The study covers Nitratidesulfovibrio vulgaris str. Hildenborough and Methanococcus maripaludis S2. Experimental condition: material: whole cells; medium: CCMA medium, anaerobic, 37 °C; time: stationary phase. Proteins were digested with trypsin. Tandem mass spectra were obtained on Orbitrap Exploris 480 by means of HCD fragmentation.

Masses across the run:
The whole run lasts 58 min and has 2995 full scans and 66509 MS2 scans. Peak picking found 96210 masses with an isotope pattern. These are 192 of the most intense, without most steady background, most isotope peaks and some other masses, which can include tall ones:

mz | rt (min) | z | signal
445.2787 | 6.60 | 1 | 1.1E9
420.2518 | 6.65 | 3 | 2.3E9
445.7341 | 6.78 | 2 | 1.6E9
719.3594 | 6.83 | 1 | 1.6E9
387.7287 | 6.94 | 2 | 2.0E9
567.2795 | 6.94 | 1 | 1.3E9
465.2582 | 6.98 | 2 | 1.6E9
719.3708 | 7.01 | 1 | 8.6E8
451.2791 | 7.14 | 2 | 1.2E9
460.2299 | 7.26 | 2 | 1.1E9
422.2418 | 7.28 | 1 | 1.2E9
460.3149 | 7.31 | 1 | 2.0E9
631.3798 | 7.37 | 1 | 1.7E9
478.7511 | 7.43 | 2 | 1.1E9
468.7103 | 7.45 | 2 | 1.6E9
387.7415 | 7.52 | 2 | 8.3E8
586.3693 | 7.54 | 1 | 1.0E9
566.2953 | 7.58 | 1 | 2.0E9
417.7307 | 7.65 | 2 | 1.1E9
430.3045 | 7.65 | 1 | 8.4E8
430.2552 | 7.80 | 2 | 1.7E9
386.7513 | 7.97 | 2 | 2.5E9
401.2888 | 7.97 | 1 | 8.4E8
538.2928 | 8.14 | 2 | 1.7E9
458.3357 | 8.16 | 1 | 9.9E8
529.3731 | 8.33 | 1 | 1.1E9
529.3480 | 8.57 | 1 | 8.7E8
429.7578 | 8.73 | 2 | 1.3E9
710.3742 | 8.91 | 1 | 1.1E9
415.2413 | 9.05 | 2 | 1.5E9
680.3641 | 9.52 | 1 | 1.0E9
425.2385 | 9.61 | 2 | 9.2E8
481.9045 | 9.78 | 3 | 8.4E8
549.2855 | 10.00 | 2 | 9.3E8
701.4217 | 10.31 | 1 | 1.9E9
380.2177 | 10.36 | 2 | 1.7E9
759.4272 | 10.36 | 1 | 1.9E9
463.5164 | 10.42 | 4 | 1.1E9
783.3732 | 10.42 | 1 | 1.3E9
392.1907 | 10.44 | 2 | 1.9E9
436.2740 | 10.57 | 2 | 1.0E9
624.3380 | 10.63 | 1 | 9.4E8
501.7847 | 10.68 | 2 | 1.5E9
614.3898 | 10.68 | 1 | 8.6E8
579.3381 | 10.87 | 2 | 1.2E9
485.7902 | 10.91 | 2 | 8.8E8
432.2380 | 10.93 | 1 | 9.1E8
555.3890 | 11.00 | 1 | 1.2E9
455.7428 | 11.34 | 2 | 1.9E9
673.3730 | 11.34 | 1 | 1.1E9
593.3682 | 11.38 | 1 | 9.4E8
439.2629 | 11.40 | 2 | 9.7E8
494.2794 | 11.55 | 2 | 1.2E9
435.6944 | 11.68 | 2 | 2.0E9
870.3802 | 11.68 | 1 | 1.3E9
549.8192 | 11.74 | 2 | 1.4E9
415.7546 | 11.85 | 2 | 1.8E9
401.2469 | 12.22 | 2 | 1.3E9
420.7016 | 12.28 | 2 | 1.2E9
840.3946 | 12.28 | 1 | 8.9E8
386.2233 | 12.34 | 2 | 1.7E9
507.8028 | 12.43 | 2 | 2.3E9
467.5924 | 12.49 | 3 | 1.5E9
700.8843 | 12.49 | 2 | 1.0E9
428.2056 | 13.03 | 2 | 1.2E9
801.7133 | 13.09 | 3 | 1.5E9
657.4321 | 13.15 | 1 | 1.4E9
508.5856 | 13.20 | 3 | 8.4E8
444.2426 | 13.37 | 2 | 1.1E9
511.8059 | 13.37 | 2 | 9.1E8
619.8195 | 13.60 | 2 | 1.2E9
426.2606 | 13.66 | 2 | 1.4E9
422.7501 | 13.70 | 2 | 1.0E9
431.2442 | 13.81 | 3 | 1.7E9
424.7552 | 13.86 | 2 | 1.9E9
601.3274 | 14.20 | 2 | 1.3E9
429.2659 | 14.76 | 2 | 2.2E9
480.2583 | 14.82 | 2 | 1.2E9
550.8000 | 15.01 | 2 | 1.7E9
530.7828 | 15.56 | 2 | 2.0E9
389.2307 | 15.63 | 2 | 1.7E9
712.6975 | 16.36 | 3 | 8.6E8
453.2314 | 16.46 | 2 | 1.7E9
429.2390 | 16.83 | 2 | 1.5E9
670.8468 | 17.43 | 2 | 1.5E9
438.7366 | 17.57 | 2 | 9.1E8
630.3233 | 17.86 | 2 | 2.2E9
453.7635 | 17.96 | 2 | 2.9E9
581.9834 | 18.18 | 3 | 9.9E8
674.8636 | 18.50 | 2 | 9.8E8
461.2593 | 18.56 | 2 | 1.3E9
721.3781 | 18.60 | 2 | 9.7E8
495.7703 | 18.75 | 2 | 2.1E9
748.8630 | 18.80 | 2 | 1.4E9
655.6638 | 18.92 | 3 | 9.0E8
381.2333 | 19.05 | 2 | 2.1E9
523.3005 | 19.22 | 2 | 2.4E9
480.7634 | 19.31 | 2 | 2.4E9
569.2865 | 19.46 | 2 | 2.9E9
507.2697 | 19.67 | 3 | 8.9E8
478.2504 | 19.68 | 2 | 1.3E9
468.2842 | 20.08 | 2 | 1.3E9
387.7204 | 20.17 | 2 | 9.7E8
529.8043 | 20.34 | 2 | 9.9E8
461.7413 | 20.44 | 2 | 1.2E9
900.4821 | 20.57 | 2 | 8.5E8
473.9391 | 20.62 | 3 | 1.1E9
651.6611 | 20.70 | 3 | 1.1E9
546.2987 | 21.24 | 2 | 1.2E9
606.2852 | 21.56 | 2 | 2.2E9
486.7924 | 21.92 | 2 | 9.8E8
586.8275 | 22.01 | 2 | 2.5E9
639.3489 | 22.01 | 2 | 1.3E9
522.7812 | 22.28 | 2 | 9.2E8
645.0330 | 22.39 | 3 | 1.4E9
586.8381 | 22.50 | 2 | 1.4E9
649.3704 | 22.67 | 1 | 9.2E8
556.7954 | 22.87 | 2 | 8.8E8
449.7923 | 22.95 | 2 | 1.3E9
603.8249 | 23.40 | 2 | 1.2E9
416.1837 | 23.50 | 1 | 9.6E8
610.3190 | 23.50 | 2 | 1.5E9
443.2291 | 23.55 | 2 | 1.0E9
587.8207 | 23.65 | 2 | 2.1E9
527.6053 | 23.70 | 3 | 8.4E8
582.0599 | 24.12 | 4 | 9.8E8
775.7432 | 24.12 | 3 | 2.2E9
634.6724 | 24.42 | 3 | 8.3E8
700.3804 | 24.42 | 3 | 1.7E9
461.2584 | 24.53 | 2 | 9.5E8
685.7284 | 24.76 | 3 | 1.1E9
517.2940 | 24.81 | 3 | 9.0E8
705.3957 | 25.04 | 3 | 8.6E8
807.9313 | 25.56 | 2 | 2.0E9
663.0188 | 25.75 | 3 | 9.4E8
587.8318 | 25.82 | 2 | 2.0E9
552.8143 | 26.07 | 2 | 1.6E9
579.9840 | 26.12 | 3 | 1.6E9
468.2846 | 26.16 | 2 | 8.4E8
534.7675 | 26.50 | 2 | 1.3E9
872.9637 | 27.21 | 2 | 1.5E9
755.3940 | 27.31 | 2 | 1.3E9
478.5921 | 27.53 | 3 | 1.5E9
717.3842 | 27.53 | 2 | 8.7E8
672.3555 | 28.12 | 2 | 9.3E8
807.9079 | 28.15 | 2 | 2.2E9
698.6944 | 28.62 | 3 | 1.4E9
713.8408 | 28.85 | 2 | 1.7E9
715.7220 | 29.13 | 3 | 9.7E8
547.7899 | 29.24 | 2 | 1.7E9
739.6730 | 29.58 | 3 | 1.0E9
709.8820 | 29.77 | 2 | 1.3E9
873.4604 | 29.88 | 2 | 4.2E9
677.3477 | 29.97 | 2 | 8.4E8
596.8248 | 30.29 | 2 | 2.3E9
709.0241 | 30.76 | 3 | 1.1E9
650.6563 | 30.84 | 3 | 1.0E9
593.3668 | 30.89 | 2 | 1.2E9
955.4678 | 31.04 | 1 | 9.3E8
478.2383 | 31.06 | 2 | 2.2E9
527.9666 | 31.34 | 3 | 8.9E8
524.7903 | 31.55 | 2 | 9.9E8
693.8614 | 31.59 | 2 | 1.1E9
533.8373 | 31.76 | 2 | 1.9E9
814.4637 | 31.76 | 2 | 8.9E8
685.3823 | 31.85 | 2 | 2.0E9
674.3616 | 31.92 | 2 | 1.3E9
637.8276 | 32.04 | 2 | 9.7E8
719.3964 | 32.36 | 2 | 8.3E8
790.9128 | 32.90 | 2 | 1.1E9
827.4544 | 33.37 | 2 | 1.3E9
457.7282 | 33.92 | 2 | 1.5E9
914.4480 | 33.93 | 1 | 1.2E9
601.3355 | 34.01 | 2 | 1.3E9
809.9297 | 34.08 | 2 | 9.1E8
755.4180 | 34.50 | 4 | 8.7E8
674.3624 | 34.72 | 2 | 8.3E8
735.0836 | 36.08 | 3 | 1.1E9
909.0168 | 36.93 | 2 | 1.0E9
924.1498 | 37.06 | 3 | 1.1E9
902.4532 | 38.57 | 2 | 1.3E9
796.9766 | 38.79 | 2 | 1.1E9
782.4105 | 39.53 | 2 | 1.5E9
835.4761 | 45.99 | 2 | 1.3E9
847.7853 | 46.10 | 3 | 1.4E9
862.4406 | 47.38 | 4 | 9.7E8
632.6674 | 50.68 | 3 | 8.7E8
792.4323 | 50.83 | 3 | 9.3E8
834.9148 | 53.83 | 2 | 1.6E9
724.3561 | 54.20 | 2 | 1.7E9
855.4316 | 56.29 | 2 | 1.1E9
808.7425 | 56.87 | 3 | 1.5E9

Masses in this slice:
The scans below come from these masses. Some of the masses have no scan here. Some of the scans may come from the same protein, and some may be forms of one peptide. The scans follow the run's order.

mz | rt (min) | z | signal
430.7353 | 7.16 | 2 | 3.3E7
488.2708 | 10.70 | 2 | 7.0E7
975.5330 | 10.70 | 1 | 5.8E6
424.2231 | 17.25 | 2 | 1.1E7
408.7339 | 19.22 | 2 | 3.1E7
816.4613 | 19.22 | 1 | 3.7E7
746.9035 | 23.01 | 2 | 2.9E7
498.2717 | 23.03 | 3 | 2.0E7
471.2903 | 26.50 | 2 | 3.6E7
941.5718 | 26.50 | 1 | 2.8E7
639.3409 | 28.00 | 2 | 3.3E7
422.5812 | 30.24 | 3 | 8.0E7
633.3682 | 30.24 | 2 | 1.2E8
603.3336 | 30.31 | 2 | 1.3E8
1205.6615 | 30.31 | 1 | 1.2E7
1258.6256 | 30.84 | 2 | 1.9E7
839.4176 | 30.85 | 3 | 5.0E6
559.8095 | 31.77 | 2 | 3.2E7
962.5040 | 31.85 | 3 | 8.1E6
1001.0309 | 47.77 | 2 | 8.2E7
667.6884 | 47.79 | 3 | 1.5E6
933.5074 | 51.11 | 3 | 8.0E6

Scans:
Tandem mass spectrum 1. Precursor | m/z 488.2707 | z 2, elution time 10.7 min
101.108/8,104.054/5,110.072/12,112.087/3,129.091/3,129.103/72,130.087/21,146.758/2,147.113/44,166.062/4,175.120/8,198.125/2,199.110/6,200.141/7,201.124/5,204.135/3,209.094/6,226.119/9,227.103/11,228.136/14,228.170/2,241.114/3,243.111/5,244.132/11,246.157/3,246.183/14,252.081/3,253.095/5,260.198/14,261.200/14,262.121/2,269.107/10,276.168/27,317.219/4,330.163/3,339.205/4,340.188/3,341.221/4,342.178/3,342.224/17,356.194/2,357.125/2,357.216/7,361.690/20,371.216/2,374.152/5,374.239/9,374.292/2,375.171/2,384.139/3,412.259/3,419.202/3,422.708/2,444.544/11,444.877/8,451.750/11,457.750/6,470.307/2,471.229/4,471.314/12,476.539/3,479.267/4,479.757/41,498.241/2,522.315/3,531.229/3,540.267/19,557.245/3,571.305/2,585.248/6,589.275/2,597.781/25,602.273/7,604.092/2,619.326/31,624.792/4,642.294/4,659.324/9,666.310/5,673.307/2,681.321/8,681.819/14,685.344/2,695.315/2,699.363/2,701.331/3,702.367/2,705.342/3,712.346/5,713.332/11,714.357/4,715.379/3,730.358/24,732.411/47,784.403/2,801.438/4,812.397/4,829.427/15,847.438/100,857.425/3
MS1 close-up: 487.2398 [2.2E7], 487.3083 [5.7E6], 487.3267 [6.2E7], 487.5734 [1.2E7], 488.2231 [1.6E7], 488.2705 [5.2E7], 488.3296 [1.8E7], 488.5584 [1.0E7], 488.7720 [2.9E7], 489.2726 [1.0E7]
Assigned peaks:
147.113 → y1 +K
246.183 → y2 +V
317.219 → y3 +A
374.239 → y4 +G
619.326 → y6 +MN
732.411 → y7 +L
847.438 → y8 +D
244.132 → b2 +KD
357.216 → b3 +L
659.324 → b6 +MNG
330.163 → b6++
730.358 → b7 +A
829.427 → b8 +V
129.103 → y1-H2O
130.087 → y1-NH3
228.170 → y2-H2O
715.379 → y7-NH3
226.119 → b2-H2O
227.103 → b2-NH3
339.205 → b3-H2O
340.188 → b3-NH3
471.229 → b4-NH3
642.294 → b6-NH3
712.346 → b7-H2O
713.332 → b7-NH3
812.397 → b8-NH3
101.108 → a1
702.367 → a7
479.267 → p-H2O++
479.757 → p-NH3++
228.136 → int. GAV
243.111 → int. NGA
342.178 → int. NGAV
374.152 → int. MNGA
104.054 → Imm-M
Peptide: KDLMNGAVK
Certainty: 0.99
Next best: none
Source protein: Carboxyl-terminal protease (DVU_2336, Q729L4, Nitratidesulfovibrio vulgaris)

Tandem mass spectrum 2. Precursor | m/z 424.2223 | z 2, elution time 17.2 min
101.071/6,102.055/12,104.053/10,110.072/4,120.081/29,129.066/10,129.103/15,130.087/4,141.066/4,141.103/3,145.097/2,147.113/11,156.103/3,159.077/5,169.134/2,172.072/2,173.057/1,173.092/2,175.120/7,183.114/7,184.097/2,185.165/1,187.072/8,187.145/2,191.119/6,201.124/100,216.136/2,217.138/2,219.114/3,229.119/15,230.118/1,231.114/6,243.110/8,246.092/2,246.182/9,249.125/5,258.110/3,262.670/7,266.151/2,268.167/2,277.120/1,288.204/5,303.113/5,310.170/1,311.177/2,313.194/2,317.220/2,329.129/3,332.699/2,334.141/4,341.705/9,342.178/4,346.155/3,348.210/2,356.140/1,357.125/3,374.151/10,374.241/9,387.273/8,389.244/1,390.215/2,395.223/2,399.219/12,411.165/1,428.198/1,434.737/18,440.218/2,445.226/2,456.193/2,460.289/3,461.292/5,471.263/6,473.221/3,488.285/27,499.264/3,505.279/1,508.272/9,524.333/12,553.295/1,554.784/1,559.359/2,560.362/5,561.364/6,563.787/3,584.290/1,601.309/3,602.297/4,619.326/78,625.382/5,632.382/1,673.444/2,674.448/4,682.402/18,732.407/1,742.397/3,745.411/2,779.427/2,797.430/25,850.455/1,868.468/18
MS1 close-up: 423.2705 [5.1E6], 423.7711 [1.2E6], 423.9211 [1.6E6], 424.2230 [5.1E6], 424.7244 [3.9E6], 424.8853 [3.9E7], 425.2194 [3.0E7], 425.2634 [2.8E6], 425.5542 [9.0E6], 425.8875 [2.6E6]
Relative to scan 1, the neutral mass is about 128.10 Da lighter. Shared peaks include that scan's y1, y2, y3, y4, y6 and y7. Shifted by that mass: scan 1's b3 to 229.119 (b2 here).
Assigned peaks:
147.113 → y1 +K
246.182 → y2 +V
317.220 → y3 +A
374.241 → y4 +G
488.285 → y5 +N
619.326 → y6 +M
310.170 → y6++
732.407 → y7 +L
229.119 → b2 +DL
129.103 → y1-H2O
130.087 → y1-NH3
471.263 → y5-NH3
602.297 → y6-NH3
456.193 → b4-H2O
201.124 → a2
243.110 → int. NGA
303.113 → int. MNG
342.178 → int. NGAV
374.151 → int. MNGA
104.053 → Imm-M
Peptide: DLMNGAVK
Certainty: 0.99
Next best: none
Source protein: Carboxyl-terminal protease (DVU_2336, Q729L4, Nitratidesulfovibrio vulgaris)
Another precursor seems to contribute: AGEFADGTHVLR [z=3] - b2 129.066, y1 175.120, b3 258.110, y2 288.204, y3 387.273, y4 524.333, y5 625.382, y6 682.402, y7 797.430, y8 868.468

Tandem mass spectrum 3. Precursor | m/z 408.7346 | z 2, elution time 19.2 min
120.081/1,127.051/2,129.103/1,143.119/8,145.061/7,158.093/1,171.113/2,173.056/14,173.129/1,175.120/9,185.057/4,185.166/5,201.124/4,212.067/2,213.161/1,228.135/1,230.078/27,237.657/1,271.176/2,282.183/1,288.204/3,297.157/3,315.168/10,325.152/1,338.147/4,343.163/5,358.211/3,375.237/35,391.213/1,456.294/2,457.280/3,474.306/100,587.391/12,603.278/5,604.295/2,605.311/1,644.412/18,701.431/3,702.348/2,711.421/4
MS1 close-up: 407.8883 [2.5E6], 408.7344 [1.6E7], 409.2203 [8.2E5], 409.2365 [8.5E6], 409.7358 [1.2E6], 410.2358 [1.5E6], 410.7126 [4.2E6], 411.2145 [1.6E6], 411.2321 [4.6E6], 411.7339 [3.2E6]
Assigned peaks:
175.120 → y1 +R
288.204 → y2 +I
375.237 → y3 +S
474.306 → y4 +V
237.657 → y4++
587.391 → y5 +I
644.412 → y6 +G
701.431 → y7 +G
173.056 → b2 +DG
230.078 → b3 +G
343.163 → b4 +I
158.093 → y1-NH3
271.176 → y2-NH3
358.211 → y3-NH3
456.294 → y4-H2O
457.280 → y4-NH3
212.067 → b3-H2O
325.152 → b4-H2O
145.061 → a2
315.168 → a4
143.119 → int. GI-CO
171.113 → int. GI
173.129 → int. SI-CO
185.166 → int. IV-CO
201.124 → int. SI
213.161 → int. IV
228.135 → int. GGI
Peptide: DGGIVSIR
Certainty: 0.99
Next best: none
Source protein: Carboxyl-terminal protease (DVU_2336, Q729L4, Nitratidesulfovibrio vulgaris)

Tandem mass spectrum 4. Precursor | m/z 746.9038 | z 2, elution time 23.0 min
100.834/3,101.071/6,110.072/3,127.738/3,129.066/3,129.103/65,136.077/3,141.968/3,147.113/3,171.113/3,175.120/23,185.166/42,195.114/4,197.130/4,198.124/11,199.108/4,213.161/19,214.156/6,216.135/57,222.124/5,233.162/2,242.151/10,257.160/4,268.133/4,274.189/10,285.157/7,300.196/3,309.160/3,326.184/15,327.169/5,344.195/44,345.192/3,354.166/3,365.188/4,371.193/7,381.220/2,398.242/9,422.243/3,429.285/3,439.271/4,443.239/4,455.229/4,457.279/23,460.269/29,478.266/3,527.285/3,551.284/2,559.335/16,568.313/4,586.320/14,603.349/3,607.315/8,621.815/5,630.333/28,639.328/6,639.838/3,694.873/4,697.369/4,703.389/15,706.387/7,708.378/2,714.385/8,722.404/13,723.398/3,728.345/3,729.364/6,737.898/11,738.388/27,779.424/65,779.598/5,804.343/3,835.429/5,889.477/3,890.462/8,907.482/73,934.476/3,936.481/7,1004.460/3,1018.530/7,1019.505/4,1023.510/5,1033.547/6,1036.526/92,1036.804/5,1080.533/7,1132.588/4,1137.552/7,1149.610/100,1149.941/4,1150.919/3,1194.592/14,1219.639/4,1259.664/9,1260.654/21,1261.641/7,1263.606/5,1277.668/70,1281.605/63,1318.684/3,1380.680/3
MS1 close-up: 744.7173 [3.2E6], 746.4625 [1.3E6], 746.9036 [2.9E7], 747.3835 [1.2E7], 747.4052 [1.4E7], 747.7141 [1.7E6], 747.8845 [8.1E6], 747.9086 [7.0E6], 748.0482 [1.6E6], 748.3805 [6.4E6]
Assigned peaks:
175.120 → y1 +R
274.189 → y2 +V
460.269 → y3 +W
559.335 → y4 +V
722.404 → y5 +Y
779.424 → y6 +G
907.482 → y7 +Q
1036.526 → y8 +E
1149.610 → y9 +L
1277.668 → y10 +Q
703.389 → y11++ +K
216.135 → b2 +SK
344.195 → b3 +Q
457.279 → b4 +L
586.320 → b5 +E
714.385 → b6 +Q
1318.684 → b11
257.160 → y2-NH3
443.239 → y3-NH3
890.462 → y7-NH3
1019.505 → y8-NH3
1132.588 → y9-NH3
1259.664 → y10-H2O
1260.654 → y10-NH3
630.333 → y10-H2O++
694.873 → y11-NH3++
198.124 → b2-H2O
199.108 → b2-NH3
326.184 → b3-H2O
327.169 → b3-NH3
439.271 → b4-H2O
568.313 → b5-H2O
429.285 → a4
737.898 → p-H2O++
738.388 → p-NH3++
214.156 → int. QL-CO
242.151 → int. QL
371.193 → int. QLE
101.071 → Imm-Q
136.077 → Imm-Y
Peptide: SKQLEQGYVWVR
Certainty: 0.99
Next best: none
Source protein: Carboxyl-terminal protease (DVU_2336, Q729L4, Nitratidesulfovibrio vulgaris)
Another precursor seems to contribute: IVSGGGSTEVELSMK [z=2] - y1 147.113, b2 213.161, y3 365.188, y5 607.315, y6 706.387, y7 835.429, y8 936.481, y9 1023.510, y10 1080.533, y11 1137.552, y13 1281.605, y14 1380.680

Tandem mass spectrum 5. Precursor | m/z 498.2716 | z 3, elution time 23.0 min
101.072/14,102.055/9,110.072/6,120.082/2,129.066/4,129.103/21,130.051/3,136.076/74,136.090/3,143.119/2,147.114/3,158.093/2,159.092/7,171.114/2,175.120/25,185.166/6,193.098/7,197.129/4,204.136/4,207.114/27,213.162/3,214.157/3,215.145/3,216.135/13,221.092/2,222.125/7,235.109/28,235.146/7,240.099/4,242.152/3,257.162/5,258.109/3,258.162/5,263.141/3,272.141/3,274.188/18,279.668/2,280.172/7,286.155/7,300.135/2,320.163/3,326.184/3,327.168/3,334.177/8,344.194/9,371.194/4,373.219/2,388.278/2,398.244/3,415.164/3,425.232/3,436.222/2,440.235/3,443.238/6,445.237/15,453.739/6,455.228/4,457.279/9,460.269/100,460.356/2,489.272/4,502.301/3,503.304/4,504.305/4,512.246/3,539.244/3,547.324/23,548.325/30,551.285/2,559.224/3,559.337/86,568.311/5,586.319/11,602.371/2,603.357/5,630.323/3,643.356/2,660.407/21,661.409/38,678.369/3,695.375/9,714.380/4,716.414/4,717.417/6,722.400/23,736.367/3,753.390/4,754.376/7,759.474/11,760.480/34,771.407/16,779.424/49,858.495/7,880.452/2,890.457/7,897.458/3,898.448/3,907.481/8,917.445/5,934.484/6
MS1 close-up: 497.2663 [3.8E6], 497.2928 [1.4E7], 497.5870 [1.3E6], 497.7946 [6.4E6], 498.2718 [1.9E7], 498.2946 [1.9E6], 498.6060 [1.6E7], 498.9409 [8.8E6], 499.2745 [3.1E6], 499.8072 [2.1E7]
Same neutral mass as scan 4, at another charge and at about the same time. Shared peaks include scan 4's b6, y1, y2, y3, y4, y5, y6 and y7.
Assigned peaks:
175.120 → y1 +R
274.188 → y2 +V
460.269 → y3 +W
559.337 → y4 +V
280.172 → y4++
722.400 → y5 +Y
779.424 → y6 +G
907.481 → y7 +Q
216.135 → b2 +SK
344.194 → b3 +Q
457.279 → b4 +L
586.319 → b5 +E
714.380 → b6 +Q
771.407 → b7 +G
158.093 → y1-NH3
257.162 → y2-NH3
443.238 → y3-NH3
222.125 → y3-NH3++
890.457 → y7-NH3
326.184 → b3-H2O
327.168 → b3-NH3
568.311 → b5-H2O
753.390 → b7-H2O
754.376 → b7-NH3
917.445 → b8-NH3
193.098 → int. GY-CO
214.157 → int. QL-CO
221.092 → int. GY
235.146 → int. YV-CO
240.099 → int. EQ-H2O
242.152 → int. QL
258.109 → int. EQ
258.162 → int. VW-CO
263.141 → int. YV
286.155 → int. VW
320.163 → int. GYV
371.194 → int. QLE
101.072 → Imm-Q
102.055 → Imm-E
136.076 → Imm-Y
159.092 → Imm-W
Peptide: SKQLEQGYVWVR
Certainty: 0.99
Next best: none
Source protein: Carboxyl-terminal protease (DVU_2336, Q729L4, Nitratidesulfovibrio vulgaris)
Another precursor seems to contribute: AYVISATIR [z=2] - b2 235.109, b3 334.177, y5 547.324, y6 660.407, y7 759.474

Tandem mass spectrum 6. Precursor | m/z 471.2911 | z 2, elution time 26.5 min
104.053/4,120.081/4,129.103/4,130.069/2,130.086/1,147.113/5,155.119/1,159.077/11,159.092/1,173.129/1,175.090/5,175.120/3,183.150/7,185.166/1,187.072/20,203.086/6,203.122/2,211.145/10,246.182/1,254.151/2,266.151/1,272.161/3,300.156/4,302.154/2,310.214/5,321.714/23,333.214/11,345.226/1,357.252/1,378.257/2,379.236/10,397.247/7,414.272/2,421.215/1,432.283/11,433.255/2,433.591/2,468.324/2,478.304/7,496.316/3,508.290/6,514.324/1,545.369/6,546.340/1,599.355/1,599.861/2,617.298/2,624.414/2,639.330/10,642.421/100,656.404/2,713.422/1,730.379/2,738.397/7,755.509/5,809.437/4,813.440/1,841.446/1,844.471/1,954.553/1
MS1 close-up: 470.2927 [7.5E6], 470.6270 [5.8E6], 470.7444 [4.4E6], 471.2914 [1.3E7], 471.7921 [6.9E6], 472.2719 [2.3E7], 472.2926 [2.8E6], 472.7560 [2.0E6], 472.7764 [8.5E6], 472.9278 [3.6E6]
Assigned peaks:
147.113 → y1 +K
246.182 → y2 +V
333.214 → y3 +S
432.283 → y4 +V
545.369 → y5 +L
642.421 → y6 +P
321.714 → y6++
755.509 → y7 +I
378.257 → y7++
187.072 → b2 +DA
300.156 → b3 +I
129.103 → y1-H2O
130.086 → y1-NH3
414.272 → y4-H2O
624.414 → y6-H2O
159.077 → a2
272.161 → a3
183.150 → int. IP-CO
211.145 → int. IP
310.214 → int. PLV
397.247 → int. PLVS
496.316 → int. PLVSV
Peptide: DAIPLVSVK
Certainty: 0.99
Next best: none
Source protein: Carboxyl-terminal protease (DVU_2336, Q729L4, Nitratidesulfovibrio vulgaris)

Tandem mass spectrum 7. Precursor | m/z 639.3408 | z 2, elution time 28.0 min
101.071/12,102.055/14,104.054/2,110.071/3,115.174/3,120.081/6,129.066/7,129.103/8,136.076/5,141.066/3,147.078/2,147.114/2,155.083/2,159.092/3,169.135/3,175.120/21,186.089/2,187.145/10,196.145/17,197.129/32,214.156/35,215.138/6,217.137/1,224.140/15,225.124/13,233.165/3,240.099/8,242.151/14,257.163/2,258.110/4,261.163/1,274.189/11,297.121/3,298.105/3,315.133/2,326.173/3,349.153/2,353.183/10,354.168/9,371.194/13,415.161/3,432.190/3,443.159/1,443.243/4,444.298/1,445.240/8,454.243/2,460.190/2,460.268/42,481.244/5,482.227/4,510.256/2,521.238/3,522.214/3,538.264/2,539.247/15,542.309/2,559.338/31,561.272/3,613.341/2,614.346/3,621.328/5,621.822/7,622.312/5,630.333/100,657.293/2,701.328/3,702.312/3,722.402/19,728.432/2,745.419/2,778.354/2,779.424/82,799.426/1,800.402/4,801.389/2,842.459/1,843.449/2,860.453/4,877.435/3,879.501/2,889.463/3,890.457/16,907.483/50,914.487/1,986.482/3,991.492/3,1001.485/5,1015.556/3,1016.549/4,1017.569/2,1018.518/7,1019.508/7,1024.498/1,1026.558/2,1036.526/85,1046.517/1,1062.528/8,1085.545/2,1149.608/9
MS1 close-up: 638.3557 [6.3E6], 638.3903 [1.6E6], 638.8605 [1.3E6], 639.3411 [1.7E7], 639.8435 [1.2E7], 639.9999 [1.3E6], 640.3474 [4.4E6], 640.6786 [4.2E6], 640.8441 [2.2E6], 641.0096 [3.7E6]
Compared with scan 5, the neutral mass is about 215.13 Da lighter. Shared peaks include that scan's y1, y2, y3, y4, y5, y6 and y7. Moved by the same mass: that scan's b4 to 242.151 (b2 here), b5 to 371.194 (b3 here).
Assigned peaks:
175.120 → y1 +R
274.189 → y2 +V
460.268 → y3 +W
559.338 → y4 +V
722.402 → y5 +Y
779.424 → y6 +G
907.483 → y7 +Q
454.243 → y7++
1036.526 → y8 +E
1149.608 → y9 +L
242.151 → b2 +QL
371.194 → b3 +E
257.163 → y2-NH3
443.243 → y3-NH3
542.309 → y4-NH3
890.457 → y7-NH3
1018.518 → y8-H2O
1019.508 → y8-NH3
510.256 → y8-NH3++
224.140 → b2-H2O
225.124 → b2-NH3
353.183 → b3-H2O
354.168 → b3-NH3
481.244 → b4-H2O
482.227 → b4-NH3
538.264 → b5-H2O
539.247 → b5-NH3
701.328 → b6-H2O
702.312 → b6-NH3
800.402 → b7-H2O
801.389 → b7-NH3
986.482 → b8-H2O
1085.545 → b9-H2O
101.071 → a1
214.156 → a2
630.333 → p-H2O++
186.089 → int. QG
240.099 → int. EQ-H2O
258.110 → int. EQ
297.121 → int. EQG-H2O
315.133 → int. EQG
349.153 → int. QGY
102.055 → Imm-E
136.076 → Imm-Y
159.092 → Imm-W
Peptide: QLEQGYVWVR
Certainty: 0.99
Next best: none
Source protein: Carboxyl-terminal protease (DVU_2336, Q729L4, Nitratidesulfovibrio vulgaris)

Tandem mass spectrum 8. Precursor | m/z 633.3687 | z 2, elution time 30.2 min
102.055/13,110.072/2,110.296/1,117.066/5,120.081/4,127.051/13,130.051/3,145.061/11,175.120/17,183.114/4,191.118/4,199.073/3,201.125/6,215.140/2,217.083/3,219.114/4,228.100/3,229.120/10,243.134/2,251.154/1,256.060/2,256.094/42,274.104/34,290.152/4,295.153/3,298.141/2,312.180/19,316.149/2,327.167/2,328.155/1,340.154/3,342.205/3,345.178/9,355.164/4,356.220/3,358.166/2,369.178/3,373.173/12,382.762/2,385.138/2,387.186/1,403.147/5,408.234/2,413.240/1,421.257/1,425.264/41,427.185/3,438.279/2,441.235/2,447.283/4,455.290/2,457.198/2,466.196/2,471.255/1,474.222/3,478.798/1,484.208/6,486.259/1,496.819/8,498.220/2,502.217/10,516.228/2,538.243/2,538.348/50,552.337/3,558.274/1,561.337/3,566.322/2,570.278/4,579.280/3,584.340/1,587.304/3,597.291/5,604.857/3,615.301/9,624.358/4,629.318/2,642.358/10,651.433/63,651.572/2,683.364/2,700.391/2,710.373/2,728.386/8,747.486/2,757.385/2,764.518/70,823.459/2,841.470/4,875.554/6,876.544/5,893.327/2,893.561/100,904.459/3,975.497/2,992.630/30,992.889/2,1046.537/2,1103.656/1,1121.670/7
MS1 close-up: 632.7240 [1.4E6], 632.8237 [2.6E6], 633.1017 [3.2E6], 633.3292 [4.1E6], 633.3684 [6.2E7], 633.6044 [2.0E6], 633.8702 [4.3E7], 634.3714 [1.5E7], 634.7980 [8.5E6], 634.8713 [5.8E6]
Assigned peaks:
175.120 → y1 +R
312.180 → y2 +H
425.264 → y3 +L
538.348 → y4 +I
651.433 → y5 +L
764.518 → y6 +L
382.762 → y6++
893.561 → y7 +E
447.283 → y7++
992.630 → y8 +V
496.819 → y8++
1121.670 → y9 +E
561.337 → y9++
604.857 → y10++ +S
145.061 → b2 +GS
274.104 → b3 +E
373.173 → b4 +V
502.217 → b5 +E
615.301 → b6 +L
728.386 → b7 +L
841.470 → b8 +I
295.153 → y2-NH3
408.234 → y3-NH3
747.486 → y6-NH3
875.554 → y7-H2O
438.279 → y7-H2O++
1103.656 → y9-H2O
552.337 → y9-H2O++
127.051 → b2-H2O
256.094 → b3-H2O
355.164 → b4-H2O
484.208 → b5-H2O
597.291 → b6-H2O
710.373 → b7-H2O
823.459 → b8-H2O
117.066 → a2
345.178 → a4
474.222 → a5
587.304 → a6
700.391 → a7
624.358 → p-H2O++
199.073 → int. SE-H2O
201.125 → int. EV-CO
215.140 → int. EL-CO
217.083 → int. SE
229.120 → int. EV
243.134 → int. EL
298.141 → int. SEV-H2O
316.149 → int. SEV
342.205 → int. VEL
356.220 → int. ELL
455.290 → int. VELL
102.055 → Imm-E
110.072 → Imm-H
Peptide: GSEVELLILHR
Certainty: 0.99
Next best: none
Source protein: Carboxyl-terminal protease (DVU_2336, Q729L4, Nitratidesulfovibrio vulgaris)

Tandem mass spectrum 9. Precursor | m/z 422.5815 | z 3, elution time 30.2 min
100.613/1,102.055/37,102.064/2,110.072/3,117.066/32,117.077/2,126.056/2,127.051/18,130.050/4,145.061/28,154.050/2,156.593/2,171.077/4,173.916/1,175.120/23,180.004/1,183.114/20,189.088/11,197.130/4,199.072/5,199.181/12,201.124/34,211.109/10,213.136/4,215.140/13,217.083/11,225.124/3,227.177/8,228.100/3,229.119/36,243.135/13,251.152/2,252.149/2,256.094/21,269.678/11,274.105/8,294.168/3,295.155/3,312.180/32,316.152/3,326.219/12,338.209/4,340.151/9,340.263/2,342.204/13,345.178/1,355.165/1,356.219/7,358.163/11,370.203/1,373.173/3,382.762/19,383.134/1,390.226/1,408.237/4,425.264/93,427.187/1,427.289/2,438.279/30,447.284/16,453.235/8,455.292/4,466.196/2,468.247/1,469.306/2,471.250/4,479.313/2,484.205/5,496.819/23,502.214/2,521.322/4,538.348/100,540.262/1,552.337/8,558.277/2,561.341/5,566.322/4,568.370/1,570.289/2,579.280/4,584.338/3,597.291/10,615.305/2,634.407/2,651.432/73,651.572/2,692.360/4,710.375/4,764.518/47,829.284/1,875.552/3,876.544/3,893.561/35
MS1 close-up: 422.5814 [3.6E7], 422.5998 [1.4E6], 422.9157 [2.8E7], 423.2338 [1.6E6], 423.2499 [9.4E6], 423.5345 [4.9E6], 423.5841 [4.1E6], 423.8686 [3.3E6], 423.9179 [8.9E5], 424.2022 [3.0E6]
The same neutral mass as scan 8, in a different charge state and at about the same time. Recurring here: scan 8's y4, y5, y6, y6++, y7, y7++, y8++ and y9++.
Assigned peaks:
175.120 → y1 +R
312.180 → y2 +H
156.593 → y2++
425.264 → y3 +L
213.136 → y3++
538.348 → y4 +I
269.678 → y4++
651.432 → y5 +L
326.219 → y5++
764.518 → y6 +L
382.762 → y6++
893.561 → y7 +E
447.284 → y7++
496.819 → y8++ +V
561.341 → y9++ +E
145.061 → b2 +GS
274.105 → b3 +E
373.173 → b4 +V
502.214 → b5 +E
615.305 → b6 +L
294.168 → y2-H2O
295.155 → y2-NH3
408.237 → y3-NH3
521.322 → y4-NH3
634.407 → y5-NH3
875.552 → y7-H2O
438.279 → y7-H2O++
552.337 → y9-H2O++
127.051 → b2-H2O
256.094 → b3-H2O
355.165 → b4-H2O
484.205 → b5-H2O
597.291 → b6-H2O
710.375 → b7-H2O
117.066 → a2
345.178 → a4
189.088 → int. SE-CO
199.072 → int. SE-H2O
199.181 → int. LL-CO
201.124 → int. EV-CO
211.109 → int. EV-H2O
215.140 → int. EL-CO
217.083 → int. SE
225.124 → int. EL-H2O
227.177 → int. LL
229.119 → int. EV
243.135 → int. EL
251.152 → int. LH
316.152 → int. SEV
338.209 → int. ELL-H2O
340.151 → int. EVE-H2O
340.263 → int. LLI
342.204 → int. VEL
356.219 → int. ELL
358.163 → int. EVE
455.292 → int. VELL
469.306 → int. ELLI
471.250 → int. EVEL
102.055 → Imm-E
110.072 → Imm-H
Peptide: GSEVELLILHR
Certainty: 0.99
Next best: none
Source protein: Carboxyl-terminal protease (DVU_2336, Q729L4, Nitratidesulfovibrio vulgaris)

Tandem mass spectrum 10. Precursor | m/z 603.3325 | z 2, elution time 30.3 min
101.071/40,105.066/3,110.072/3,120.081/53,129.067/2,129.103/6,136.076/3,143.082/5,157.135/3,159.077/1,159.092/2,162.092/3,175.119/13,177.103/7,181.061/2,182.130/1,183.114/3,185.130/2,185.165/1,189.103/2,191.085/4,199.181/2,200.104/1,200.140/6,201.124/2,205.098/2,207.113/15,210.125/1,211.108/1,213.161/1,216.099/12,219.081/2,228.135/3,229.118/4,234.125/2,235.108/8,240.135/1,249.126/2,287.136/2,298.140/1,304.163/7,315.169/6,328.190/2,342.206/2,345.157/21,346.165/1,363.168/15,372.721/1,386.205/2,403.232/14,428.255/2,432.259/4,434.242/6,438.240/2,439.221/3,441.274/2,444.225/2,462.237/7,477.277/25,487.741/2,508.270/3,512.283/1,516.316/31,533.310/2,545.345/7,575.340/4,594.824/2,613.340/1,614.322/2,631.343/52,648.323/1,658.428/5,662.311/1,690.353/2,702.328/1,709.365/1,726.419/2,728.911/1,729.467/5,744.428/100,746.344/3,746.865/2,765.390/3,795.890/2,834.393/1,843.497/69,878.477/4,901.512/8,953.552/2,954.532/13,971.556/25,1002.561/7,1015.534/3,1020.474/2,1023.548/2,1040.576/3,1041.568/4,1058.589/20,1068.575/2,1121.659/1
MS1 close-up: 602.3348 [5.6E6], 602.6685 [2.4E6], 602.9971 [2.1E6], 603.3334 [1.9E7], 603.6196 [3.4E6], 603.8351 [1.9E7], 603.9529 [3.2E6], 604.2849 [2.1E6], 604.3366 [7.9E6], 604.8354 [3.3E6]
Assigned peaks:
175.119 → y1 +R
304.163 → y2 +E
403.232 → y3 +V
516.316 → y4 +I
631.343 → y5 +D
744.428 → y6 +L
372.721 → y6++
843.497 → y7 +V
971.556 → y8 +Q
1058.589 → y9 +S
235.108 → b2 +FS
363.168 → b3 +Q
462.237 → b4 +V
690.353 → b6 +LD
287.136 → y2-NH3
386.205 → y3-NH3
614.322 → y5-NH3
726.419 → y6-H2O
953.552 → y8-H2O
954.532 → y8-NH3
477.277 → y8-H2O++
1040.576 → y9-H2O
1041.568 → y9-NH3
345.157 → b3-H2O
444.225 → b4-H2O
207.113 → a2
434.242 → a4
594.824 → p-NH3++
185.165 → int. VL-CO
200.140 → int. QV-CO
201.124 → int. LD-CO
213.161 → int. VL
216.099 → int. SQ
228.135 → int. QV
229.118 → int. LD
315.169 → int. SQV
328.190 → int. VLD
342.206 → int. LDI
428.255 → int. SQVL
441.274 → int. VLDI
101.071 → Imm-Q
120.081 → Imm-F
Peptide: FSQVLDIVER
Certainty: 0.99
Next best: none
Source protein: Carboxyl-terminal protease (DVU_2336, Q729L4, Nitratidesulfovibrio vulgaris)

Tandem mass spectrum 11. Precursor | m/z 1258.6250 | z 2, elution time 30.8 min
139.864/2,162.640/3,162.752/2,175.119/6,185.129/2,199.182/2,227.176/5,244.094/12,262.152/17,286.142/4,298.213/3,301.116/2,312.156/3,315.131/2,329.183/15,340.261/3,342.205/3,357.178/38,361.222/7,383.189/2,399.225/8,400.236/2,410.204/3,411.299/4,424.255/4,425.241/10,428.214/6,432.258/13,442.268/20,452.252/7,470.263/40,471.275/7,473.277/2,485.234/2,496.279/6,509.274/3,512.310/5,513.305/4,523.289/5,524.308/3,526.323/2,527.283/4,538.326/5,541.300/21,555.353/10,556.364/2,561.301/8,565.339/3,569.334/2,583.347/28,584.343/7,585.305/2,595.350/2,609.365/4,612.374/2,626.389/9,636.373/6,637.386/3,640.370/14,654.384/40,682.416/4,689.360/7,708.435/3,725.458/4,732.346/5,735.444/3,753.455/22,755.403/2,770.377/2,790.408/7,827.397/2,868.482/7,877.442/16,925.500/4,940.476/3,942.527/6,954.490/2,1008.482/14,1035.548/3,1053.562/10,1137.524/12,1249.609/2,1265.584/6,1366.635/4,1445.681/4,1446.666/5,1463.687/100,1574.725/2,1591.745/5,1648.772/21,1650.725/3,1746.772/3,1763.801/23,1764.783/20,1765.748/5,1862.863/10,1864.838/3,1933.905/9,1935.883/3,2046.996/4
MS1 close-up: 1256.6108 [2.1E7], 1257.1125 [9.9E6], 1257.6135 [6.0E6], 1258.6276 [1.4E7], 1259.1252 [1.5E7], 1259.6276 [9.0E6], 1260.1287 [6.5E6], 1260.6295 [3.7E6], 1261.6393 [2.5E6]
Assigned peaks:
175.119 → y1 +R
262.152 → y2 +S
361.222 → y3 +V
432.258 → y4 +A
561.301 → y5 +E
689.360 → y6 +Q
790.408 → y7 +T
877.442 → y8 +S
1008.482 → y9 +M
1137.524 → y10 +E
1265.584 → y11 +Q
1366.635 → y12 +T
1463.687 → y13 +P
732.346 → y13++
1591.745 → y14 +Q
1648.772 → y15 +G
1763.801 → y16 +D
1862.863 → y17 +V
1933.905 → y18 +A
2046.996 → y19 +L
244.094 → b3 +AGD
357.178 → b4 +L
470.263 → b5 +I
583.347 → b6 +L
654.384 → b7 +A
753.455 → b8 +V
868.482 → b9 +D
925.500 → b10 +G
1053.562 → b11 +Q
1445.681 → y13-H2O
1446.666 → y13-NH3
1574.725 → y14-NH3
1746.772 → y16-NH3
452.252 → b5-H2O
565.339 → b6-H2O
636.373 → b7-H2O
735.444 → b8-H2O
1035.548 → b11-H2O
329.183 → a4
442.268 → a5
555.353 → a6
626.389 → a7
725.458 → a8
1249.609 → p-H2O++
185.129 → int. LA
199.182 → int. LI-CO
227.176 → int. LI
286.142 → int. GDL
298.213 → int. ILA
301.116 → int. DGQ
340.261 → int. LIL
342.205 → int. DLI
399.225 → int. GDLI
411.299 → int. LILA
428.214 → int. QEAV
Peptide: AGDLILAVDGQPTQEMSTQEAVSR
Certainty: 0.99
Next best: none
Source protein: Carboxyl-terminal protease (DVU_2336, Q729L4, Nitratidesulfovibrio vulgaris)

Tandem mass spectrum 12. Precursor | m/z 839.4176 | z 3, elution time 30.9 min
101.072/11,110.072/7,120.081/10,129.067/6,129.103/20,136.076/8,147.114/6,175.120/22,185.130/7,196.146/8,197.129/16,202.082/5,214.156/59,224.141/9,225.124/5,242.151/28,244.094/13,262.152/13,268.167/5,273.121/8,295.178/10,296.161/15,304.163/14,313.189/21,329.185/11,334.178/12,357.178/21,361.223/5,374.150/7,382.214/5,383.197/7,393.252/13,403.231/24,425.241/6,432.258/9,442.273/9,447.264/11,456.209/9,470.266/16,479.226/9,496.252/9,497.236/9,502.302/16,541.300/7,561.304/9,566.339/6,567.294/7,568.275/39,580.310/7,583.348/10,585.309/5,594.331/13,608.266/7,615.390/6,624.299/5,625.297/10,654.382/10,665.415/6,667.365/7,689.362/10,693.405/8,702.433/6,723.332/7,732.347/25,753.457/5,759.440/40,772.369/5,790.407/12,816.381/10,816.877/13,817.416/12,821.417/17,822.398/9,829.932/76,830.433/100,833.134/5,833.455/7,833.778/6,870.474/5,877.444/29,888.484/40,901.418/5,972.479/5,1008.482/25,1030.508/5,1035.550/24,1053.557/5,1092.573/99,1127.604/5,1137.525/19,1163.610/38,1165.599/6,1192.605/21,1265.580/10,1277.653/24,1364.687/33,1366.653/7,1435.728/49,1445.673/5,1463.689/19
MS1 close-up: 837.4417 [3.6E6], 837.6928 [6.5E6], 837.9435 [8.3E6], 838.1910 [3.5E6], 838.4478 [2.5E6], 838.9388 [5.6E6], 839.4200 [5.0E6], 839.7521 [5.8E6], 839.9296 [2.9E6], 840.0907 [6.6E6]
The same neutral mass as scan 11, in a different charge state and at about the same time. The peaks in common include that scan's y6, y7, y8, y9, y10, y11, y13 and y13++.
Assigned peaks:
175.120 → y1 +R
262.152 → y2 +S
361.223 → y3 +V
432.258 → y4 +A
561.304 → y5 +E
689.362 → y6 +Q
790.407 → y7 +T
877.444 → y8 +S
1008.482 → y9 +M
1137.525 → y10 +E
1265.580 → y11 +Q
1463.689 → y13 +PT
732.347 → y13++
129.067 → b2 +AG
244.094 → b3 +D
357.178 → b4 +L
470.266 → b5 +I
583.348 → b6 +L
654.382 → b7 +A
753.457 → b8 +V
1053.557 → b11 +DGQ
1445.673 → y13-H2O
816.381 → y15-NH3++
1035.550 → b11-H2O
101.072 → a2
329.185 → a4
456.209 → int. PTQE
816.877 → y15-NH3++ M+1
Peptide: AGDLILAVDGQPTQEMSTQEAVSR
Certainty: 0.99
Next best: none
Source protein: Carboxyl-terminal protease (DVU_2336, Q729L4, Nitratidesulfovibrio vulgaris)
Another precursor seems to contribute: QIASNAGFEGSIVVER [z=2] - b2 242.151, y2 304.163, b3 313.189, y3 403.231, y4 502.302, y7 759.440, y8 888.484, y10 1092.573, y11 1163.610, y12 1277.653, y13 1364.687, y14 1435.728

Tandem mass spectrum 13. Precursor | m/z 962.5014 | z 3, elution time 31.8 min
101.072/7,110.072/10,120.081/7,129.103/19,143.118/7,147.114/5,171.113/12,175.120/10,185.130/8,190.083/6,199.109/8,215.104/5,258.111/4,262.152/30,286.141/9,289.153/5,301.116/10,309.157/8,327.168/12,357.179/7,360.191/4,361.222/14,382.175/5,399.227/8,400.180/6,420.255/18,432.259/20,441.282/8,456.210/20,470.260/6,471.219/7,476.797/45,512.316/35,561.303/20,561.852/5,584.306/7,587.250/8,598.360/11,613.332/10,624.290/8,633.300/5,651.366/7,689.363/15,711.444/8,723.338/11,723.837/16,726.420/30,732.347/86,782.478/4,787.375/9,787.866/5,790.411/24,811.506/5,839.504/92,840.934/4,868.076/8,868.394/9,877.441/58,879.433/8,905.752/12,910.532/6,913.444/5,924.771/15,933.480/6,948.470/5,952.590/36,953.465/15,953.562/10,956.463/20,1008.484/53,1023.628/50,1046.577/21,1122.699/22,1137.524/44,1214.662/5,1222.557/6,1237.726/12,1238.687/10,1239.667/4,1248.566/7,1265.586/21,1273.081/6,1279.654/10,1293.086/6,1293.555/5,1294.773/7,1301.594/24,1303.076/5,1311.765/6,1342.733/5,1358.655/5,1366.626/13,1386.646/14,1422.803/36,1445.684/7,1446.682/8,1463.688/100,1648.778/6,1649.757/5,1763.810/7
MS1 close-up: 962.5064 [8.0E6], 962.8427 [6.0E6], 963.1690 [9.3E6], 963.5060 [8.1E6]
Relative to scan 11, this peptide measures about 369.25 Da heavier. Recurring here: that scan's y9, y10, y11, y12, y13, y13++, y15 and y16. Shifted by that mass: scan 11's b3 to 613.332 (b7 here), b4 to 726.420 (b8 here), b5 to 839.504 (b9 here), b6 to 952.590 (b10 here), b7 to 1023.628 (b11 here).
Assigned peaks:
175.120 → y1 +R
262.152 → y2 +S
361.222 → y3 +V
432.259 → y4 +A
561.303 → y5 +E
689.363 → y6 +Q
790.411 → y7 +T
877.441 → y8 +S
1008.484 → y9 +M
1137.524 → y10 +E
1265.586 → y11 +Q
633.300 → y11++
1366.626 → y12 +T
1463.688 → y13 +P
732.347 → y13++
1648.778 → y15 +GQ
1763.810 → y16 +D
441.282 → b5
613.332 → b7 +GD
726.420 → b8 +L
839.504 → b9 +I
420.255 → b9++
952.590 → b10 +L
476.797 → b10++
1023.628 → b11 +A
512.316 → b11++
1122.699 → b12 +V
561.852 → b12++
1237.726 → b13 +D
1422.803 → b15 +GQ
1248.566 → y11-NH3
624.290 → y11-H2O++
1445.684 → y13-H2O
723.338 → y13-H2O++
723.837 → y13-NH3++
787.375 → y14-H2O++
787.866 → y14-NH3++
101.072 → a2
811.506 → a9
143.118 → int. GL-CO
171.113 → int. GL
185.130 → int. LA
199.109 → int. PT
215.104 → int. VD
258.111 → int. QE
286.141 → int. GDL
301.116 → int. DGQ
309.157 → int. QPT-H2O
327.168 → int. QPT
357.179 → int. AGDL
399.227 → int. GDLI
456.210 → int. PTQE
587.250 → int. PTQEM
1446.682 → y13-H2O M+1
Peptide: AGLKAGDLILAVDGQPTQEMSTQEAVSR
Certainty: 0.99
Next best: none
Source protein: Carboxyl-terminal protease (DVU_2336, Q729L4, Nitratidesulfovibrio vulgaris)

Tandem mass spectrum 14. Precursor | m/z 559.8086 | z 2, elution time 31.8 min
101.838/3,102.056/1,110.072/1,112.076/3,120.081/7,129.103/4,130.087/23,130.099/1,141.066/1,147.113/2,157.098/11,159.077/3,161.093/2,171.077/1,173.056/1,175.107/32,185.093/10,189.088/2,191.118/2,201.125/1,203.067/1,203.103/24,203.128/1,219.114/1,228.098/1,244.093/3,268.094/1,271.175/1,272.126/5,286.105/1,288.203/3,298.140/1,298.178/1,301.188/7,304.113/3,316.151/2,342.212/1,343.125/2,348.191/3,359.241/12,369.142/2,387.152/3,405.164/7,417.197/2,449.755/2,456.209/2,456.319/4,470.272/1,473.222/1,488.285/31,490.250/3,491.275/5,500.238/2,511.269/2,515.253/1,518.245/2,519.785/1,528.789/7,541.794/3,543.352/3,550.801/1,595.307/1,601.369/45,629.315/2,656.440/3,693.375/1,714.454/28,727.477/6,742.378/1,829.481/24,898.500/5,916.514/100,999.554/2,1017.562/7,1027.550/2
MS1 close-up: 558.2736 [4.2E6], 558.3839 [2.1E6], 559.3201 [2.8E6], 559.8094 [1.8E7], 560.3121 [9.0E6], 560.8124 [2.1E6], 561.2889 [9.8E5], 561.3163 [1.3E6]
Assigned peaks:
288.203 → y2 +LR
359.241 → y3 +A
488.285 → y4 +E
601.369 → y5 +L
301.188 → y5++
714.454 → y6 +L
829.481 → y7 +D
916.514 → y8 +S
1017.562 → y9 +T
203.103 → b2 +TT
405.164 → b4 +SD
518.245 → b5 +L
271.175 → y2-NH3
342.212 → y3-NH3
470.272 → y4-H2O
898.500 → y8-H2O
449.755 → y8-H2O++
999.554 → y9-H2O
185.093 → b2-H2O
272.126 → b3-H2O
387.152 → b4-H2O
500.238 → b5-H2O
175.107 → a2
490.250 → a5
550.801 → p-H2O++
161.093 → int. TS-CO
171.077 → int. TS-H2O
189.088 → int. TS
203.067 → int. SD
286.105 → int. TSD-H2O
298.140 → int. SDL-H2O
304.113 → int. TSD
316.151 → int. SDL
417.197 → int. TSDL
102.056 → Imm-E
Peptide: TTSDLLEALR
Certainty: 0.99
Next best: none
Source protein: Carboxyl-terminal protease (DVU_2336, Q729L4, Nitratidesulfovibrio vulgaris)

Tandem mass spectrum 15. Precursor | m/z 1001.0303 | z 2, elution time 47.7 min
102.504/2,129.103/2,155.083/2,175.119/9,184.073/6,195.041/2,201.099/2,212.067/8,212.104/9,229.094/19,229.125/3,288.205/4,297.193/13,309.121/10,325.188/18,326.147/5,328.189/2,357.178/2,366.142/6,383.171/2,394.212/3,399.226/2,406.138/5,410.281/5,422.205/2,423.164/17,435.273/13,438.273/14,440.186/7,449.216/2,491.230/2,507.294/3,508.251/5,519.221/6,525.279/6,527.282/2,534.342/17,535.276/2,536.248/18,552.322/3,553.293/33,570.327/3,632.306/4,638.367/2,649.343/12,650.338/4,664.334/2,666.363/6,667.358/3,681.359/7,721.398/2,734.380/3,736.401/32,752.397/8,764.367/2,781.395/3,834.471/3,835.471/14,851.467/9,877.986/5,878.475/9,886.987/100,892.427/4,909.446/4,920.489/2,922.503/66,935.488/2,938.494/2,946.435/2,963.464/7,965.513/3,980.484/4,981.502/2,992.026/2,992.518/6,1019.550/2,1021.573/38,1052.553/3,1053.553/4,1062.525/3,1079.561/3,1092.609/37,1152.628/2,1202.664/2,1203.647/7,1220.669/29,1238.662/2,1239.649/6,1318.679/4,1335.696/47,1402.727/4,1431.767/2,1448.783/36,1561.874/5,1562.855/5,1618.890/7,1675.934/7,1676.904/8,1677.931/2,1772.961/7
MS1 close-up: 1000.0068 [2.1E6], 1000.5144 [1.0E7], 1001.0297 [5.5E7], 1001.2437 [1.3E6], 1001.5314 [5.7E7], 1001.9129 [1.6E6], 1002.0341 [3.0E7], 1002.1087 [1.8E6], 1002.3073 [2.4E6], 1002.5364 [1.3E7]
Assigned peaks:
175.119 → y1 +R
288.205 → y2 +L
435.273 → y3 +F
534.342 → y4 +V
736.401 → y6 +SD
835.471 → y7 +V
922.503 → y8 +S
1021.573 → y9 +V
1092.609 → y10 +A
1220.669 → y11 +Q
1335.696 → y12 +D
1448.783 → y13 +L
1561.874 → y14 +L
1618.890 → y15 +G
1772.961 → y17 +PG
886.987 → y17++
229.094 → b2 +NN
326.147 → b3 +P
383.171 → b4 +G
440.186 → b5 +G
666.363 → b7 +LL
781.395 → b8 +D
909.446 → b9 +Q
980.484 → b10 +A
1079.561 → b11 +V
1202.664 → y11-H2O
1203.647 → y11-NH3
1318.679 → y12-NH3
1431.767 → y13-NH3
877.986 → y17-H2O++
878.475 → y17-NH3++
935.488 → y18-NH3++
212.067 → b2-NH3
309.121 → b3-NH3
366.142 → b4-NH3
423.164 → b5-NH3
536.248 → b6-NH3
764.367 → b8-NH3
892.427 → b9-NH3
963.464 → b10-NH3
1062.525 → b11-NH3
201.099 → a2
638.367 → a7
992.026 → p-H2O++
992.518 → p-NH3++
155.083 → int. PG
212.104 → int. NP
325.188 → int. PGGL
357.178 → int. LDQ
438.273 → int. PGGLL
Peptide: NNPGGLLDQAVSVSDVFLR
Certainty: 0.99
Next best: none
Source protein: Carboxyl-terminal protease (DVU_2336, Q729L4, Nitratidesulfovibrio vulgaris)
Another precursor seems to contribute: LDVAAEYSVSMLSTAMALK [z=2] - b3 328.189, b4 399.226, y7 721.398, y10 1052.553, y12 1238.662

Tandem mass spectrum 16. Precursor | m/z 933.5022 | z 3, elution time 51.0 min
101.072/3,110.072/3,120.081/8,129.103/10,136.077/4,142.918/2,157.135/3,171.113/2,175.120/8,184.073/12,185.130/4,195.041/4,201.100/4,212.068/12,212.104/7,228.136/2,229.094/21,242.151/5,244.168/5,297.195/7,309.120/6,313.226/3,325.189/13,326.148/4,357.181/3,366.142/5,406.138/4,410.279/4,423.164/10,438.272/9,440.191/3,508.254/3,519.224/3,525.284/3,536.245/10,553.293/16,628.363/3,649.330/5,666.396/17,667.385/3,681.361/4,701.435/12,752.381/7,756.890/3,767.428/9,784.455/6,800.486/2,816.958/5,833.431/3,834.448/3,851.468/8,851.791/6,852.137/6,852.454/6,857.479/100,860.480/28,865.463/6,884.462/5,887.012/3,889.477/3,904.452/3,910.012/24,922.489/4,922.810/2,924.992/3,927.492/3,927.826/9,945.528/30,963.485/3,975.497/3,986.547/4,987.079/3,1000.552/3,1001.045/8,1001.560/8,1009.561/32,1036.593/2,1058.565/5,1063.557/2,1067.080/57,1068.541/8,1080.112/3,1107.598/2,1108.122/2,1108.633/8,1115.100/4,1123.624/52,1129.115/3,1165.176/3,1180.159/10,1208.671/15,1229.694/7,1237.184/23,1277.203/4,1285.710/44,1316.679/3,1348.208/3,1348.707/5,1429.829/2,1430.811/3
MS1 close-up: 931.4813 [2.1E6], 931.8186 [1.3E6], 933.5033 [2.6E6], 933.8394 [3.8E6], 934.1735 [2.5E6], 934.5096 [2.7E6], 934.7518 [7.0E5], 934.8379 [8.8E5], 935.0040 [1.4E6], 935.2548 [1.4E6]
Compared with scan 15, this peptide measures about 797.44 Da heavier. Shared peaks include that scan's b2, b3, b5 and y1. Moved by the same mass, divided by the ion's charge: that scan's y17++ to 1285.710 (y25++ here).
Assigned peaks:
175.120 → y1 +R
701.435 → y7
666.396 → y12++
767.428 → y14++ +SD
816.958 → y15++ +V
860.480 → y16++ +S
910.012 → y17++ +V
945.528 → y18++ +A
1009.561 → y19++ +Q
1067.080 → y20++ +D
1123.624 → y21++ +L
1180.159 → y22++ +L
1208.671 → y23++ +G
1237.184 → y24++ +G
1285.710 → y25++ +P
857.479 → y25+++
229.094 → b2 +NN
326.148 → b3 +P
440.191 → b5 +GG
851.468 → y16-H2O++
1000.552 → y19-H2O++
1001.045 → y19-NH3++
1058.565 → y20-NH3++
1115.100 → y21-NH3++
1277.203 → y25-NH3++
212.068 → b2-NH3
309.120 → b3-NH3
366.142 → b4-NH3
423.164 → b5-NH3
536.245 → b6-NH3
649.330 → b7-NH3
201.100 → a2
927.492 → p-H2O+++
927.826 → p-NH3+++
171.113 → int. GL
212.104 → int. NP
228.136 → int. GGL
325.189 → int. PGGL
357.181 → int. LDQ
438.272 → int. PGGLL
101.072 → Imm-Q
120.081 → Imm-F
Peptide: NNPGGLLDQAVSVSDVFLRDGGIVSIR
Certainty: 0.99
Next best: none
Source protein: Carboxyl-terminal protease (DVU_2336, Q729L4, Nitratidesulfovibrio vulgaris)

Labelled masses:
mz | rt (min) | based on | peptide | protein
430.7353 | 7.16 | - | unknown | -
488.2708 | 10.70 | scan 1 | KDLMNGAVK | Carboxyl-terminal protease (Q729L4)
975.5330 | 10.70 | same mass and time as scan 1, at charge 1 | KDLMNGAVK | Carboxyl-terminal protease (Q729L4)
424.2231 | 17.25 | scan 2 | DLMNGAVK | Carboxyl-terminal protease (Q729L4)
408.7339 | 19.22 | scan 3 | DGGIVSIR | Carboxyl-terminal protease (Q729L4)
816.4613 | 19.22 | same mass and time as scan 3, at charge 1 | DGGIVSIR | Carboxyl-terminal protease (Q729L4)
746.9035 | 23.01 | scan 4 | SKQLEQGYVWVR | Carboxyl-terminal protease (Q729L4)
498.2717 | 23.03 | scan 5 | SKQLEQGYVWVR | Carboxyl-terminal protease (Q729L4)
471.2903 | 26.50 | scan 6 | DAIPLVSVK | Carboxyl-terminal protease (Q729L4)
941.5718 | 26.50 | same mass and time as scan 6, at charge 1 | DAIPLVSVK | Carboxyl-terminal protease (Q729L4)
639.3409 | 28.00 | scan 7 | QLEQGYVWVR | Carboxyl-terminal protease (Q729L4)
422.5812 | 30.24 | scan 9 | GSEVELLILHR | Carboxyl-terminal protease (Q729L4)
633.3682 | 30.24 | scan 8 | GSEVELLILHR | Carboxyl-terminal protease (Q729L4)
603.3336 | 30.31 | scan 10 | FSQVLDIVER | Carboxyl-terminal protease (Q729L4)
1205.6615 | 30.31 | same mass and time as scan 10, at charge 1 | FSQVLDIVER | Carboxyl-terminal protease (Q729L4)
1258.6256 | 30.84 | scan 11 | AGDLILAVDGQPTQEMSTQEAVSR | Carboxyl-terminal protease (Q729L4)
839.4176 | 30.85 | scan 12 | AGDLILAVDGQPTQEMSTQEAVSR | Carboxyl-terminal protease (Q729L4)
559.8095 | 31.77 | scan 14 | TTSDLLEALR | Carboxyl-terminal protease (Q729L4)
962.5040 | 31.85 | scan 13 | AGLKAGDLILAVDGQPTQEMSTQEAVSR | Carboxyl-terminal protease (Q729L4)
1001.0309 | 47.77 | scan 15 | NNPGGLLDQAVSVSDVFLR | Carboxyl-terminal protease (Q729L4)
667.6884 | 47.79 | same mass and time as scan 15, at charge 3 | NNPGGLLDQAVSVSDVFLR | Carboxyl-terminal protease (Q729L4)
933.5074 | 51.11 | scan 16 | NNPGGLLDQAVSVSDVFLRDGGIVSIR | Carboxyl-terminal protease (Q729L4)

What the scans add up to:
- Scans 1, 2, 3, 4, 5, 6, 7, 8, 9, 10, 11, 12, 13, 14, 15 and 16: 13 peptides of Carboxyl-terminal protease (DVU_2336, Q729L4, Nitratidesulfovibrio vulgaris). These scans cover residues 38-47, 56-64, 121-148, 154-164, 177-197, 205-214 and 231-257 of its 428 residues.